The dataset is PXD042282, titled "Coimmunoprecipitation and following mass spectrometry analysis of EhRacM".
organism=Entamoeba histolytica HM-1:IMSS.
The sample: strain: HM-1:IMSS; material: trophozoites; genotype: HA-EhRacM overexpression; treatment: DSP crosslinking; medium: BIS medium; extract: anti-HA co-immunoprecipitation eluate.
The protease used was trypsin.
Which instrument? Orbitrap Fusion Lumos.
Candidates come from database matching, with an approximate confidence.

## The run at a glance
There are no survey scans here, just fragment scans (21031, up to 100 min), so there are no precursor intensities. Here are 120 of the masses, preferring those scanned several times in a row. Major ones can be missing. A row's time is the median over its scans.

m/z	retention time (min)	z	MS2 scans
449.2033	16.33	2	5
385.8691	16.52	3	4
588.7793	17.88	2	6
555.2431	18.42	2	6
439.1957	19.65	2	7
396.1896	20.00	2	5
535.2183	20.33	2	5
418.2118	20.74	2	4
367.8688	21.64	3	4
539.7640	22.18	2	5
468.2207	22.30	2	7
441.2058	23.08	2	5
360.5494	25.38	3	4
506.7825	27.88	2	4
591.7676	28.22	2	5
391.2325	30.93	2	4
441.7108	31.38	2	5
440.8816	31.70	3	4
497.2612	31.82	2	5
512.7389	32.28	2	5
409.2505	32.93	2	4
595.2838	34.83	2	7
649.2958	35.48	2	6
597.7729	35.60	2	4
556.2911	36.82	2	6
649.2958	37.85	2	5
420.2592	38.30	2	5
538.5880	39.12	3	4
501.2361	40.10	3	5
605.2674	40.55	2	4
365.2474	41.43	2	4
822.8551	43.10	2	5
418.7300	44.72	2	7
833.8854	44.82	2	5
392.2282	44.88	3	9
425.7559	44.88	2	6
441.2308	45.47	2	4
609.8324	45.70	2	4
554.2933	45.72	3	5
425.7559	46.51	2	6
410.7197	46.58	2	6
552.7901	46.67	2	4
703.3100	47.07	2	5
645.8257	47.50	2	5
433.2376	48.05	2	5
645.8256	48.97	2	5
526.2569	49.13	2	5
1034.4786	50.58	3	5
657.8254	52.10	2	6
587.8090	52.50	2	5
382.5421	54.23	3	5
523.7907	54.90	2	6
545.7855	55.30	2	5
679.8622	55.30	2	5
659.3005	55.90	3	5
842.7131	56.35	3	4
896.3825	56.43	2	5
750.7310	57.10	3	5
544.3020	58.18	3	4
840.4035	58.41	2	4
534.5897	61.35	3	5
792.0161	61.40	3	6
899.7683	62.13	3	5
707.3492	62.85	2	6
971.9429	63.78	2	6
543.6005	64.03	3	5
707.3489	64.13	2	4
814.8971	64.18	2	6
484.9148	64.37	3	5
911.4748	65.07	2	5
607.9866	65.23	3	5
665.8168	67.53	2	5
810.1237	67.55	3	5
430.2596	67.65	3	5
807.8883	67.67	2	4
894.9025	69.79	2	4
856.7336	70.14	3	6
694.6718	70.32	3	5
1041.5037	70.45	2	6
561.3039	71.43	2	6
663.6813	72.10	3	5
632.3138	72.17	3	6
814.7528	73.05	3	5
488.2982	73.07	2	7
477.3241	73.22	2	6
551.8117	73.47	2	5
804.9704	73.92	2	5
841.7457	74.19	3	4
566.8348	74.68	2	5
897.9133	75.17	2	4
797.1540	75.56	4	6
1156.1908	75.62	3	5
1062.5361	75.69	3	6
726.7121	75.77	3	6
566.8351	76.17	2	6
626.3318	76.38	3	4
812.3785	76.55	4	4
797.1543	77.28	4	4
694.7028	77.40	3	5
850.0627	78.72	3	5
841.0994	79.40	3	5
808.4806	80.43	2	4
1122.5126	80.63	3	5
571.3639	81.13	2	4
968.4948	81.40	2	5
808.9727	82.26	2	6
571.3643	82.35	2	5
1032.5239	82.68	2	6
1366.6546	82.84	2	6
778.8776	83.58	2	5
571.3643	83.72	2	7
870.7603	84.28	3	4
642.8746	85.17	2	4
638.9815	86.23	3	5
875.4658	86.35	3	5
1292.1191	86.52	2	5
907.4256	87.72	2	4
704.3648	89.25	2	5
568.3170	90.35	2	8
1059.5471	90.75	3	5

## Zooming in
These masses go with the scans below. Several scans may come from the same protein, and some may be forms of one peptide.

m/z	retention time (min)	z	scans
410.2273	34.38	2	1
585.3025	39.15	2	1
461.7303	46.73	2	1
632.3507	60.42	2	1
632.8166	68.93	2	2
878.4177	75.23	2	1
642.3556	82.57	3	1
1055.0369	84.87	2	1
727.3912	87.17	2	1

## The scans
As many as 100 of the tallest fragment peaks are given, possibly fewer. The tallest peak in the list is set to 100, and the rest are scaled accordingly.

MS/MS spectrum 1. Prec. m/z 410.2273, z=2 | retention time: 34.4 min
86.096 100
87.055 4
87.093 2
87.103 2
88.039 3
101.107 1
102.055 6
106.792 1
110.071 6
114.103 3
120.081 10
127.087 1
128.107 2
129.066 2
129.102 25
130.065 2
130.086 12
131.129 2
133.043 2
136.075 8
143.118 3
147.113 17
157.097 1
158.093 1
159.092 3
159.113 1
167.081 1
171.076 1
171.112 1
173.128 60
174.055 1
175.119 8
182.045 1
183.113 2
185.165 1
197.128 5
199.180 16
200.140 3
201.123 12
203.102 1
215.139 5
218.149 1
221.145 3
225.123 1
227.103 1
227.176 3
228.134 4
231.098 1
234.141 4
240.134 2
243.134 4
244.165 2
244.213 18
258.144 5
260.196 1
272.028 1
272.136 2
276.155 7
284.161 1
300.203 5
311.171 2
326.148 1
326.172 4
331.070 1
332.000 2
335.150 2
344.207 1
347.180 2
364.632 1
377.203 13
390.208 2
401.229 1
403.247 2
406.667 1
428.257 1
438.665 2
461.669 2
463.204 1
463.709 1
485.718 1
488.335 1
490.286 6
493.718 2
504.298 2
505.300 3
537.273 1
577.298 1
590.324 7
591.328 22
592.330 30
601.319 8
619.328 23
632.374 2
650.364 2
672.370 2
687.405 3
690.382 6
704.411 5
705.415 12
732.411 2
Peaks accounted for:
| m/z | ion |
|---|---|
| 147.113 | y1+ +K |
| 276.155 | y2+ +E |
| 377.203 | y3+ +T |
| 490.286 | y4+ +I |
| 619.328 | y5+ +E |
| 732.411 | y6+ +L |
| 201.123 | b2+ +SL |
| 129.102 | y1-H2O+ |
| 130.086 | y1-NH3+ |
| 258.144 | y2-H2O+ |
| 601.319 | y5-H2O+ |
| 183.113 | b2-H2O+ |
| 173.128 | a2+ |
| 197.128 | internal IT-H2O |
| 203.102 | internal TE-CO |
| 215.139 | internal IT |
| 225.123 | internal LE-H2O |
| 231.098 | internal TE |
| 243.134 | internal LE |
| 86.096 | imm. L/I |
| 101.107 | imm. K |
| 102.055 | imm. E |
Sequence: SLEITEK (firm)
Source protein: Leucine-rich repeat containing protein (EHI_140310, C4M479)

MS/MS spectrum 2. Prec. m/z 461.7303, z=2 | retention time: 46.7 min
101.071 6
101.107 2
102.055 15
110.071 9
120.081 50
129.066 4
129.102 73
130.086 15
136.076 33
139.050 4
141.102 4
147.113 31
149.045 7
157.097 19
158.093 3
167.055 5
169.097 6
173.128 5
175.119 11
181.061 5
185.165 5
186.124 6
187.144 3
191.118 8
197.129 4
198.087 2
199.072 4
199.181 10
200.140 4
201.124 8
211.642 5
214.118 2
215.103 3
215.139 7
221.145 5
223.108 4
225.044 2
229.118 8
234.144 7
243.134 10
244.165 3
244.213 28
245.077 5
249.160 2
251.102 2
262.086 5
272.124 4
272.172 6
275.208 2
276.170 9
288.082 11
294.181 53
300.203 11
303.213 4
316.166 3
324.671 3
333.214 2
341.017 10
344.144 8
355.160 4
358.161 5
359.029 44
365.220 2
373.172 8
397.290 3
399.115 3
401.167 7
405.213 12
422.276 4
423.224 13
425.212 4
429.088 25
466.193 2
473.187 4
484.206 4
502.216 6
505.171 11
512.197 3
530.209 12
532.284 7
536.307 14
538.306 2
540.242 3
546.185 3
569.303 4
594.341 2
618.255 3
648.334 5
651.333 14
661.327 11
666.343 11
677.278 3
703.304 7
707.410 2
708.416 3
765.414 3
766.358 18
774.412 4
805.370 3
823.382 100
Peaks accounted for:
| m/z | ion |
|---|---|
| 147.113 | y1+ +K |
| 294.181 | y2+ +F |
| 423.224 | y3+ +E |
| 536.307 | y4+ +L |
| 651.333 | y5+ +D |
| 766.358 | y6+ +D |
| 823.382 | y7+ +G |
| 157.097 | b2+ +VG |
| 272.124 | b3+ +D |
| 130.086 | y1-NH3+ |
| 276.170 | y2-H2O+ |
| 405.213 | y3-H2O+ |
| 805.370 | y7-H2O+ |
| 129.102 | a2+ |
| 201.124 | internal DL-CO |
| 215.139 | internal LE-CO |
| 229.118 | internal DL |
| 243.134 | internal LE |
| 288.082 | internal GDD |
| 344.144 | internal DDL |
| 358.161 | internal DLE |
| 401.167 | internal GDDL |
| 473.187 | internal DDLE |
| 101.107 | imm. K |
| 102.055 | imm. E |
| 120.081 | imm. F |
Sequence: VGDDLEFK (firm)
Source protein: Leucine-rich repeat containing protein (EHI_140310, C4M479)

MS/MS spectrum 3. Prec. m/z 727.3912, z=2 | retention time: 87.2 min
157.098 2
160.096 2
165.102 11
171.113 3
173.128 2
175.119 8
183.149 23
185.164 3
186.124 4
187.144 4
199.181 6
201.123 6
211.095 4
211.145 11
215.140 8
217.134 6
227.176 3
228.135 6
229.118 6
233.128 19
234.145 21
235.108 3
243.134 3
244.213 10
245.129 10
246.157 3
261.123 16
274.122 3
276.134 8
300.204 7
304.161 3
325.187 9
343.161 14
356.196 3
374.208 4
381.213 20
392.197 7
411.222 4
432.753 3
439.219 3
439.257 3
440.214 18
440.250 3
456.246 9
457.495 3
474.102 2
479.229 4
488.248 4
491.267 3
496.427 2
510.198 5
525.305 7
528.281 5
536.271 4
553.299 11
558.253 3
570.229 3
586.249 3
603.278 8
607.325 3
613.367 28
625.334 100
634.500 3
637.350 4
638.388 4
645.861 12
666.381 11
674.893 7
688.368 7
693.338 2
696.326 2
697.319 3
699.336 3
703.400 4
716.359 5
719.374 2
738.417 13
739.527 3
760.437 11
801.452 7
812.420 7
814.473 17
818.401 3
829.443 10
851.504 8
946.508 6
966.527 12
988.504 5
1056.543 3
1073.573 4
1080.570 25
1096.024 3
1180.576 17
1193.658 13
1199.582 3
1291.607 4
Peaks accounted for:
| m/z | ion |
|---|---|
| 234.145 | y2+ +SK |
| 381.213 | y3+ +F |
| 528.281 | y4+ +F |
| 625.334 | y5+ +P |
| 738.417 | y6+ +I |
| 851.504 | y7+ +L |
| 966.527 | y8+ +D |
| 1080.570 | y9+ +N |
| 1193.658 | y10+ +L |
| 645.861 | y11++ +P |
| 261.123 | b2+ +YP |
| 374.208 | b3+ +L |
| 488.248 | b4+ +N |
| 603.278 | b5+ +D |
| 716.359 | b6+ +L |
| 829.443 | b7+ +I |
| 1073.573 | b9+ +PF |
| 607.325 | y5-H2O+ |
| 637.350 | y11-NH3++ |
| 356.196 | b3-H2O+ |
| 586.249 | b5-NH3+ |
| 699.336 | b6-NH3+ |
| 812.420 | b7-NH3+ |
| 1056.543 | b9-NH3+ |
| 233.128 | a2+ |
| 688.368 | a6+ |
| 801.452 | a7+ |
| 183.149 | internal PL-CO |
| 199.181 | internal LI-CO |
| 201.123 | internal DL-CO |
| 211.145 | internal PL |
| 217.134 | internal PF-CO |
| 227.176 | internal LI |
| 228.135 | internal LN |
| 229.118 | internal DL |
| 235.108 | internal FS |
| 245.129 | internal PF |
| 325.187 | internal PLN |
| 343.161 | internal LND |
| 392.197 | internal PFF |
| 439.257 | internal DLIP |
| 440.214 | internal PLND |
| 456.246 | internal LNDL |
| 479.229 | internal PFFS |
| 553.299 | internal PLNDL |
| 666.381 | internal PLNDLI |
Sequence: YPLNDLIPFFSK (firm)
Source protein: Leucine-rich repeat containing protein (EHI_140310, C4M479)

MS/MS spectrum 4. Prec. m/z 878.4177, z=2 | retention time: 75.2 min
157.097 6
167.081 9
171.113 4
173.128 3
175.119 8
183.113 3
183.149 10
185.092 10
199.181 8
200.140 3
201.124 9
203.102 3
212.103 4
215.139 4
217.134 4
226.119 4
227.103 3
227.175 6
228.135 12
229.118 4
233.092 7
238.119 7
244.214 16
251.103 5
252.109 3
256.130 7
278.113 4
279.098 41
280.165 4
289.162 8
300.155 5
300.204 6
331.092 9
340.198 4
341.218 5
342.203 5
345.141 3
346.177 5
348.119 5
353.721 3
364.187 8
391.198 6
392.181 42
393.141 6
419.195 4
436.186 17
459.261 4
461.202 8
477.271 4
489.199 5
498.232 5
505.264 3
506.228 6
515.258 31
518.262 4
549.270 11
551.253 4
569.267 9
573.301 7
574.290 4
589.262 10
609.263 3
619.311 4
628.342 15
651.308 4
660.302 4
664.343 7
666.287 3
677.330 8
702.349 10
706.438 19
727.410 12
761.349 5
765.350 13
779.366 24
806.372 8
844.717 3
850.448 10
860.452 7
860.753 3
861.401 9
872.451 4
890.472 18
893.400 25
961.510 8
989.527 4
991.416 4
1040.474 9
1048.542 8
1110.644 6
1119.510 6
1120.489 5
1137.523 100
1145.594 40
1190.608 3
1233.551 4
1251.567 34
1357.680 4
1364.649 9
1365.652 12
Peaks accounted for:
| m/z | ion |
|---|---|
| 436.186 | y3+ +C[Carbamidomethyl]EK |
| 549.270 | y4+ +I |
| 677.330 | y5+ +Q |
| 806.372 | y6+ +E |
| 893.400 | y7+ +S |
| 1040.474 | y8+ +F |
| 1137.523 | y9+ +P |
| 569.267 | y9++ |
| 1251.567 | y10+ +N |
| 1364.649 | y11+ +L |
| 279.098 | b2+ +YD |
| 392.181 | b3+ +I |
| 505.264 | b4+ +L |
| 619.311 | b5+ +N |
| 660.302 | y5-NH3+ |
| 1119.510 | y9-H2O+ |
| 1120.489 | y9-NH3+ |
| 1233.551 | y10-H2O+ |
| 251.103 | a2+ |
| 364.187 | a3+ |
| 477.271 | a4+ |
| 341.218 | internal ILN |
| 342.203 | internal DIL |
| 345.141 | internal SEQ |
| 461.202 | internal PFSE |
| 589.262 | internal PFSEQ |
| 702.349 | internal PFSEQI |
| 1365.652 | y11+ iso1 |
Sequence: YDILNPFSEQIC[Carbamidomethyl]EK (firm)
Source protein: Leucine-rich repeat containing protein (EHI_140310, C4M479)

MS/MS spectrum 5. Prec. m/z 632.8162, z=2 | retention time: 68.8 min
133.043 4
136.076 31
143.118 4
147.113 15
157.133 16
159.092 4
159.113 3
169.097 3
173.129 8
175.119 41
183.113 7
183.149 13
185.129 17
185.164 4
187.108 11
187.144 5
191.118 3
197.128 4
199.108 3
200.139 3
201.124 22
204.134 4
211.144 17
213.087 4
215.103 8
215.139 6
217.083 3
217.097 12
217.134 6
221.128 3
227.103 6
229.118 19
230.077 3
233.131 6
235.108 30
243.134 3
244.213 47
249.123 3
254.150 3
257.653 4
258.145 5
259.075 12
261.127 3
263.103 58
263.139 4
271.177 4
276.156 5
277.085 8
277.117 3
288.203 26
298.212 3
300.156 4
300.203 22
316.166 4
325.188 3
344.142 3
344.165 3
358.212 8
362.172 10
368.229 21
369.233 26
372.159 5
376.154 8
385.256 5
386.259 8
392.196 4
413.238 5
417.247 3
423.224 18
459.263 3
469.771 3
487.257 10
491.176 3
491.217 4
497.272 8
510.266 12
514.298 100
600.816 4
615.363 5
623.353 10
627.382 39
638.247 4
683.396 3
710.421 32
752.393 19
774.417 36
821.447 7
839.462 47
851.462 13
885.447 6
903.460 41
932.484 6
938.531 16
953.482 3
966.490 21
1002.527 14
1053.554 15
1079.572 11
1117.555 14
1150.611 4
Peaks accounted for:
| m/z | ion |
|---|---|
| 175.119 | y1+ +R |
| 288.203 | y2+ +L |
| 417.247 | y3+ +E |
| 514.298 | y4+ +P |
| 627.382 | y5+ +L |
| 774.417 | y6+ +M[Oxidation] |
| 903.460 | y7+ +E |
| 1002.527 | y8+ +V |
| 1117.555 | y9+ +D |
| 263.103 | b2+ +FD |
| 362.172 | b3+ +V |
| 491.217 | b4+ +E |
| 638.247 | b5+ +M[Oxidation] |
| 271.177 | y2-NH3+ |
| 497.272 | y4-NH3+ |
| 710.421 | y6-CH4SO+ |
| 839.462 | y7-CH4SO+ |
| 885.447 | y7-H2O+ |
| 938.531 | y8-CH4SO+ |
| 1053.554 | y9-CH4SO+ |
| 235.108 | a2+ |
| 600.816 | prec-CH4SO++ |
| 376.154 | internal VEM[Oxidation] |
Sequence: FDVEM[Oxidation]LPELR (firm)
Source protein: Leucine-rich repeat containing protein (EHI_140310, C4M479)

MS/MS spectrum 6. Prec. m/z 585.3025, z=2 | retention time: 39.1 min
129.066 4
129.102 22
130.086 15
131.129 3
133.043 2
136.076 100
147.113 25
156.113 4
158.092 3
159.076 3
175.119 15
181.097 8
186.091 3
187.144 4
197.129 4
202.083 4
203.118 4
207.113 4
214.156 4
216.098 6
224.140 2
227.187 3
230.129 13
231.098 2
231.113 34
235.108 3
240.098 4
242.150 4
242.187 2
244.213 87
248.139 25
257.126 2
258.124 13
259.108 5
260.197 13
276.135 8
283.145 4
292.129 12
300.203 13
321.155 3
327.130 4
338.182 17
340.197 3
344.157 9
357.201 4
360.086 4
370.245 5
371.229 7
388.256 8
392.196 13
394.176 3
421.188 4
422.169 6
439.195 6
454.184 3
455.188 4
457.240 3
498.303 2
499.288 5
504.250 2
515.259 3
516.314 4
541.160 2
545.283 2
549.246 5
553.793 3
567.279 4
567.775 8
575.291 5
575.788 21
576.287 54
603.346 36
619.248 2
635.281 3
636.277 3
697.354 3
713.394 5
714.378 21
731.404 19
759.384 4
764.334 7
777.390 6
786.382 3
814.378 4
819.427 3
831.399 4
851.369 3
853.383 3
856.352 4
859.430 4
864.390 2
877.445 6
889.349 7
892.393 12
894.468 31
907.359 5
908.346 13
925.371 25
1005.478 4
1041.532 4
Peaks accounted for:
| m/z | ion |
|---|---|
| 147.113 | y1+ +K |
| 260.197 | y2+ +L |
| 388.256 | y3+ +Q |
| 516.314 | y4+ +Q |
| 603.346 | y5+ +S |
| 731.404 | y6+ +Q |
| 894.468 | y7+ +Y |
| 1041.532 | y8+ +F |
| 276.135 | b2+ +QF |
| 439.195 | b3+ +Y |
| 129.102 | y1-H2O+ |
| 130.086 | y1-NH3+ |
| 242.187 | y2-H2O+ |
| 370.245 | y3-H2O+ |
| 371.229 | y3-NH3+ |
| 498.303 | y4-H2O+ |
| 499.288 | y4-NH3+ |
| 713.394 | y6-H2O+ |
| 714.378 | y6-NH3+ |
| 357.201 | y6-H2O++ |
| 877.445 | y7-NH3+ |
| 258.124 | b2-H2O+ |
| 259.108 | b2-NH3+ |
| 421.188 | b3-H2O+ |
| 422.169 | b3-NH3+ |
| 549.246 | b4-H2O+ |
| 636.277 | b5-H2O+ |
| 764.334 | b6-H2O+ |
| 892.393 | b7-H2O+ |
| 1005.478 | b8-H2O+ |
| 248.139 | a2+ |
| 214.156 | internal QL-CO |
| 216.098 | internal QS |
| 242.150 | internal QL |
| 257.126 | internal QQ |
| 292.129 | internal YQ |
| 344.157 | internal QSQ |
| 457.240 | internal SQQL |
| 136.076 | imm. Y |
Sequence: QFYQSQQLK (firm)
Source protein: Leucine-rich repeat containing protein (EHI_140310, C4M479)

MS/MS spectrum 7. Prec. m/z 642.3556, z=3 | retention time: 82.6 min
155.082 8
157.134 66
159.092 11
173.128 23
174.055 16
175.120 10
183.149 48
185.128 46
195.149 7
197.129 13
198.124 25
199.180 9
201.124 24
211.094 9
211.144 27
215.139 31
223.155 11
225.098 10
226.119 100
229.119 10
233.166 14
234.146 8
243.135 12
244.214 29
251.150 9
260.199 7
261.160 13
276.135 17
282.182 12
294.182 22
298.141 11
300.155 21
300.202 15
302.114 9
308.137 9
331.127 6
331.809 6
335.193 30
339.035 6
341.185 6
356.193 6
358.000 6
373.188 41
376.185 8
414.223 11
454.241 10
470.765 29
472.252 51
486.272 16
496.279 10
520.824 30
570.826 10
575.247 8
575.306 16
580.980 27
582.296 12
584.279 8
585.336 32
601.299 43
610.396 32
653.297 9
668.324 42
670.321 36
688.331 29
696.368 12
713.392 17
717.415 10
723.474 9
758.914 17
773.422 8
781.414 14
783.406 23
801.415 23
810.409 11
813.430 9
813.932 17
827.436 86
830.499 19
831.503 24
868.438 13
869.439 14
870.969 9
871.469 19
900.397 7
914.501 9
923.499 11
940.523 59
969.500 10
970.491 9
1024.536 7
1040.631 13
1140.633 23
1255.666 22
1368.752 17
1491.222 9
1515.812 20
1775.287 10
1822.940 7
Peaks accounted for:
| m/z | ion |
|---|---|
| 335.193 | y3+ +STK |
| 472.252 | y4+ +H |
| 585.336 | y5+ +I |
| 713.392 | y6+ +Q |
| 827.436 | y7+ +N |
| 414.223 | y7++ |
| 940.523 | y8+ +L |
| 470.765 | y8++ |
| 1140.633 | y10+ +SI |
| 570.826 | y10++ |
| 1255.666 | y11+ +D |
| 1368.752 | y12+ +L |
| 1515.812 | y13+ +F |
| 870.969 | y15++ +PQ |
| 580.980 | y15+++ |
| 185.128 | b2+ +IA |
| 282.182 | b3+ +P |
| 454.241 | y4-H2O+ |
| 696.368 | y6-NH3+ |
| 810.409 | y7-NH3+ |
| 923.499 | y8-NH3+ |
| 813.430 | y14-H2O++ |
| 813.932 | y14-NH3++ |
| 157.134 | a2+ |
| 356.193 | internal LNQ |
| 373.188 | internal PQF |
| 376.185 | internal FLD |
| 486.272 | internal PQFL |
| 601.299 | internal PQFLD |
| 688.331 | internal PQFLDS |
Sequence: IAPQFLDSILNQIHSTK (firm)
Source protein: Leucine-rich repeat containing protein (EHI_140310, C4M479)

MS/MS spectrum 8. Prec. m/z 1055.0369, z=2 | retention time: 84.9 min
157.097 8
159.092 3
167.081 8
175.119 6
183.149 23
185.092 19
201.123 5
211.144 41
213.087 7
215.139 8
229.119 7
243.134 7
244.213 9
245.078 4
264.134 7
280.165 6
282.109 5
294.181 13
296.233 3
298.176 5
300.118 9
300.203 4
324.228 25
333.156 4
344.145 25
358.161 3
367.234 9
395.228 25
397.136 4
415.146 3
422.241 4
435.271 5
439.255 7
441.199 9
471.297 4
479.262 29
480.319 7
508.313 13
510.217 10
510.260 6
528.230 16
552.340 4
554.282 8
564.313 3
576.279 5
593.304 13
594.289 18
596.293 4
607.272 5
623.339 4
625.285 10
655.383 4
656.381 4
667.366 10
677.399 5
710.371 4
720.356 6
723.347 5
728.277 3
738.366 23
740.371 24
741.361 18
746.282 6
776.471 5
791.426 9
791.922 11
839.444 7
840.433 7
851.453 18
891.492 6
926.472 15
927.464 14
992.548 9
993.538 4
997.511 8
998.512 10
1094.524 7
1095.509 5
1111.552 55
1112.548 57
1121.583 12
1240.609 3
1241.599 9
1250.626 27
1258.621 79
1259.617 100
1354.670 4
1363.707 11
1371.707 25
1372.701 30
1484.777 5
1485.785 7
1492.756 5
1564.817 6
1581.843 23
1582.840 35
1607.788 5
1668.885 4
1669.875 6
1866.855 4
Peaks accounted for:
| m/z | ion |
|---|---|
| 294.181 | y2+ +FK |
| 422.241 | y3+ +Q |
| 479.262 | y4+ +G |
| 593.304 | y5+ +N |
| 740.371 | y6+ +F |
| 839.444 | y7+ +V |
| 926.472 | y8+ +S |
| 997.511 | y9+ +A |
| 1111.552 | y11+ +GG |
| 1258.621 | y12+ +F |
| 1371.707 | y13+ +I |
| 1484.777 | y14+ +L |
| 1581.843 | y15+ +P |
| 791.426 | y15++ |
| 1668.885 | y16+ +S |
| 229.119 | b2+ +LD |
| 344.145 | b3+ +D |
| 441.199 | b4+ +P |
| 528.230 | b5+ +S |
| 625.285 | b6+ +P |
| 738.366 | b7+ +L |
| 851.453 | b8+ +I |
| 998.512 | b9+ +F |
| 576.279 | y5-NH3+ |
| 723.347 | y6-NH3+ |
| 1094.524 | y11-NH3+ |
| 1240.609 | y12-H2O+ |
| 1241.599 | y12-NH3+ |
| 1354.670 | y13-NH3+ |
| 1564.817 | y15-NH3+ |
| 510.217 | b5-H2O+ |
| 607.272 | b6-H2O+ |
| 720.356 | b7-H2O+ |
| 201.123 | a2+ |
| 710.371 | a7+ |
| 157.097 | internal PS-CO |
| 167.081 | internal PS-H2O |
| 183.149 | internal PL-CO |
| 185.092 | internal PS |
| 211.144 | internal PL |
| 213.087 | internal DP |
| 280.165 | internal SPL-H2O |
| 282.109 | internal DPS-H2O |
| 298.176 | internal SPL |
| 300.118 | internal DPS |
| 324.228 | internal PLI |
| 333.156 | internal GQF |
| 395.228 | internal PSPL |
| 415.146 | internal DDPS |
| 471.297 | internal PLIF |
| 508.313 | internal PSPLI |
| 655.383 | internal PSPLIF |
| 791.922 | y15++ iso1 |
| 1112.548 | y11+ iso1 |
| 1259.617 | y12+ iso1 |
| 1372.701 | y13+ iso1 |
| 1485.785 | y14+ iso1 |
| 1582.840 | y15+ iso1 |
| 1669.875 | y16+ iso1 |
Sequence: LDDPSPLIFGGASVFNGQFK (firm)
Source protein: Leucine-rich repeat containing protein (EHI_140310, C4M479)

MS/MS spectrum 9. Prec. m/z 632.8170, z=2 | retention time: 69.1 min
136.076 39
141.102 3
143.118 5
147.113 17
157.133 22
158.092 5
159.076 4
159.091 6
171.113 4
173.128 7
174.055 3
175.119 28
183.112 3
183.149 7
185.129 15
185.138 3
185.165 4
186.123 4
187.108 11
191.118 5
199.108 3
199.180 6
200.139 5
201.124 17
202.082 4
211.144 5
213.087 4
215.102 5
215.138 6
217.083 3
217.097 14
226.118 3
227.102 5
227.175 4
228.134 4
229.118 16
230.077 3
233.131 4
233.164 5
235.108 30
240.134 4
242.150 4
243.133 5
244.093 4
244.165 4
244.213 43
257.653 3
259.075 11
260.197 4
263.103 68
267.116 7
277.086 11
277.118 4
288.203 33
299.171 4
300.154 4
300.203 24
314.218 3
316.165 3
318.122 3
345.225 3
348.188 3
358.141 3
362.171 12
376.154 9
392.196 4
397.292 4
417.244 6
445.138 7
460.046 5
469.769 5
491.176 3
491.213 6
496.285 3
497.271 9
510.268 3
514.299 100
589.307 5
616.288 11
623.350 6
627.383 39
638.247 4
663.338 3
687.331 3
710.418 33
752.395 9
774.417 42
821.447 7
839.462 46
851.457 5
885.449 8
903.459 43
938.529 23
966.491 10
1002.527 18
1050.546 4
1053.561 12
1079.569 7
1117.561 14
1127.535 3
Same precursor as scan 5 and at about the same time. Shared peaks include scan 5's y2+, y3+, y4+, y5+, y6+, y7+, y8+ and y9+.
Peaks accounted for:
| m/z | ion |
|---|---|
| 175.119 | y1+ +R |
| 288.203 | y2+ +L |
| 417.244 | y3+ +E |
| 514.299 | y4+ +P |
| 627.383 | y5+ +L |
| 774.417 | y6+ +M[Oxidation] |
| 903.459 | y7+ +E |
| 1002.527 | y8+ +V |
| 1117.561 | y9+ +D |
| 263.103 | b2+ +FD |
| 362.171 | b3+ +V |
| 491.213 | b4+ +E |
| 638.247 | b5+ +M[Oxidation] |
| 158.092 | y1-NH3+ |
| 496.285 | y4-H2O+ |
| 497.271 | y4-NH3+ |
| 710.418 | y6-CH4SO+ |
| 839.462 | y7-CH4SO+ |
| 885.449 | y7-H2O+ |
| 938.529 | y8-CH4SO+ |
| 1053.561 | y9-CH4SO+ |
| 687.331 | b6-CH4SO+ |
| 235.108 | a2+ |
| 183.149 | internal LP-CO |
| 187.108 | internal DV-CO |
| 199.108 | internal PE-CO |
| 201.124 | internal VE-CO |
| 211.144 | internal LP |
| 215.102 | internal DV |
| 215.138 | internal EL-CO |
| 227.102 | internal PE |
| 229.118 | internal VE |
| 243.133 | internal EL |
| 259.075 | internal EM[Oxidation]-H2O |
| 277.086 | internal EM[Oxidation] |
| 358.141 | internal VEM[Oxidation]-H2O |
| 376.154 | internal VEM[Oxidation] |
Sequence: FDVEM[Oxidation]LPELR (firm)
Source protein: Leucine-rich repeat containing protein (EHI_140310, C4M479)

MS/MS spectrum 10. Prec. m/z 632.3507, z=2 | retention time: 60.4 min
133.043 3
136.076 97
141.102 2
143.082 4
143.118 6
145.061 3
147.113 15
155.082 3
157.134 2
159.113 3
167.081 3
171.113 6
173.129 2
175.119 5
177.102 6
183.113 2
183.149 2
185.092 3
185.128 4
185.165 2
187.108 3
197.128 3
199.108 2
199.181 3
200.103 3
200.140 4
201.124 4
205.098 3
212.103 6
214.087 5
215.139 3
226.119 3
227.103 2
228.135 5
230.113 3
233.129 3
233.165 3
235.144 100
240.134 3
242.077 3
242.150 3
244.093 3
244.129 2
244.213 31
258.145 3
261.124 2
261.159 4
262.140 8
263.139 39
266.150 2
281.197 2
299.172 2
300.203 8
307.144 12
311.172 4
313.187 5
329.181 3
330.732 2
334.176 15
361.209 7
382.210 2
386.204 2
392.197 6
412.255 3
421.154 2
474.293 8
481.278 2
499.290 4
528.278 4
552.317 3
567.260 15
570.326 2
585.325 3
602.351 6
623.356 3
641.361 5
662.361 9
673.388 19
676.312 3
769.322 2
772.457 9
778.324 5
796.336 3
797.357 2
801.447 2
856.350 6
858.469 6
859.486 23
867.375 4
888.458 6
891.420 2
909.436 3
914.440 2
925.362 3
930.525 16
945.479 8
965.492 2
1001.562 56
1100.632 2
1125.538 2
Peaks accounted for:
| m/z | ion |
|---|---|
| 147.113 | y1+ +K |
| 262.140 | y2+ +D |
| 361.209 | y3+ +V |
| 474.293 | y4+ +L |
| 602.351 | y5+ +Q |
| 673.388 | y6+ +A |
| 772.457 | y7+ +V |
| 859.486 | y8+ +S |
| 930.525 | y9+ +A |
| 1001.562 | y10+ +A |
| 1100.632 | y11+ +V |
| 263.139 | b2+ +YV |
| 334.176 | b3+ +A |
| 244.129 | y2-H2O+ |
| 585.325 | y5-NH3+ |
| 235.144 | a2+ |
| 143.082 | internal AA |
| 143.118 | internal VA-CO |
| 159.113 | internal SV-CO |
| 171.113 | internal VA |
| 187.108 | internal SV |
| 200.103 | internal AQ |
| 212.103 | internal AAS-H2O |
| 230.113 | internal AAS |
| 240.134 | internal ASV-H2O |
| 242.150 | internal QL |
| 258.145 | internal ASV |
| 299.172 | internal VAQ |
| 313.187 | internal AQL |
| 329.181 | internal VAAS |
| 386.204 | internal SVAQ |
| 412.255 | internal VAQL |
| 136.076 | imm. Y |
Sequence: YVAASVAQLVDK (firm)
Source protein: Leucine-rich repeat containing protein (EHI_140310, C4M479)

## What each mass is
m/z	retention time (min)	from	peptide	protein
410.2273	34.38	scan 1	SLEITEK	Leucine-rich repeat containing protein (C4M479)
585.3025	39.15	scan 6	QFYQSQQLK	Leucine-rich repeat containing protein (C4M479)
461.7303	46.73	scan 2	VGDDLEFK	Leucine-rich repeat containing protein (C4M479)
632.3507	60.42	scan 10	YVAASVAQLVDK	Leucine-rich repeat containing protein (C4M479)
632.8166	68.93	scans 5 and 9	FDVEM[Oxidation]LPELR	Leucine-rich repeat containing protein (C4M479)
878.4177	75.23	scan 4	YDILNPFSEQIC[Carbamidomethyl]EK	Leucine-rich repeat containing protein (C4M479)
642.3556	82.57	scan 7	IAPQFLDSILNQIHSTK	Leucine-rich repeat containing protein (C4M479)
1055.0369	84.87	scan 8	LDDPSPLIFGGASVFNGQFK	Leucine-rich repeat containing protein (C4M479)
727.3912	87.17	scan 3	YPLNDLIPFFSK	Leucine-rich repeat containing protein (C4M479)

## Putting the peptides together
- Scans 1, 2, 3, 4, 5, 6, 7, 8, 9 and 10: 9 peptides of Leucine-rich repeat containing protein (EHI_140310, C4M479). These scans cover residues 11-27, 52-71, 151-162, 225-238, 262-273, 307-315, 319-325, 348-355 and 568-577 of its 663 residues.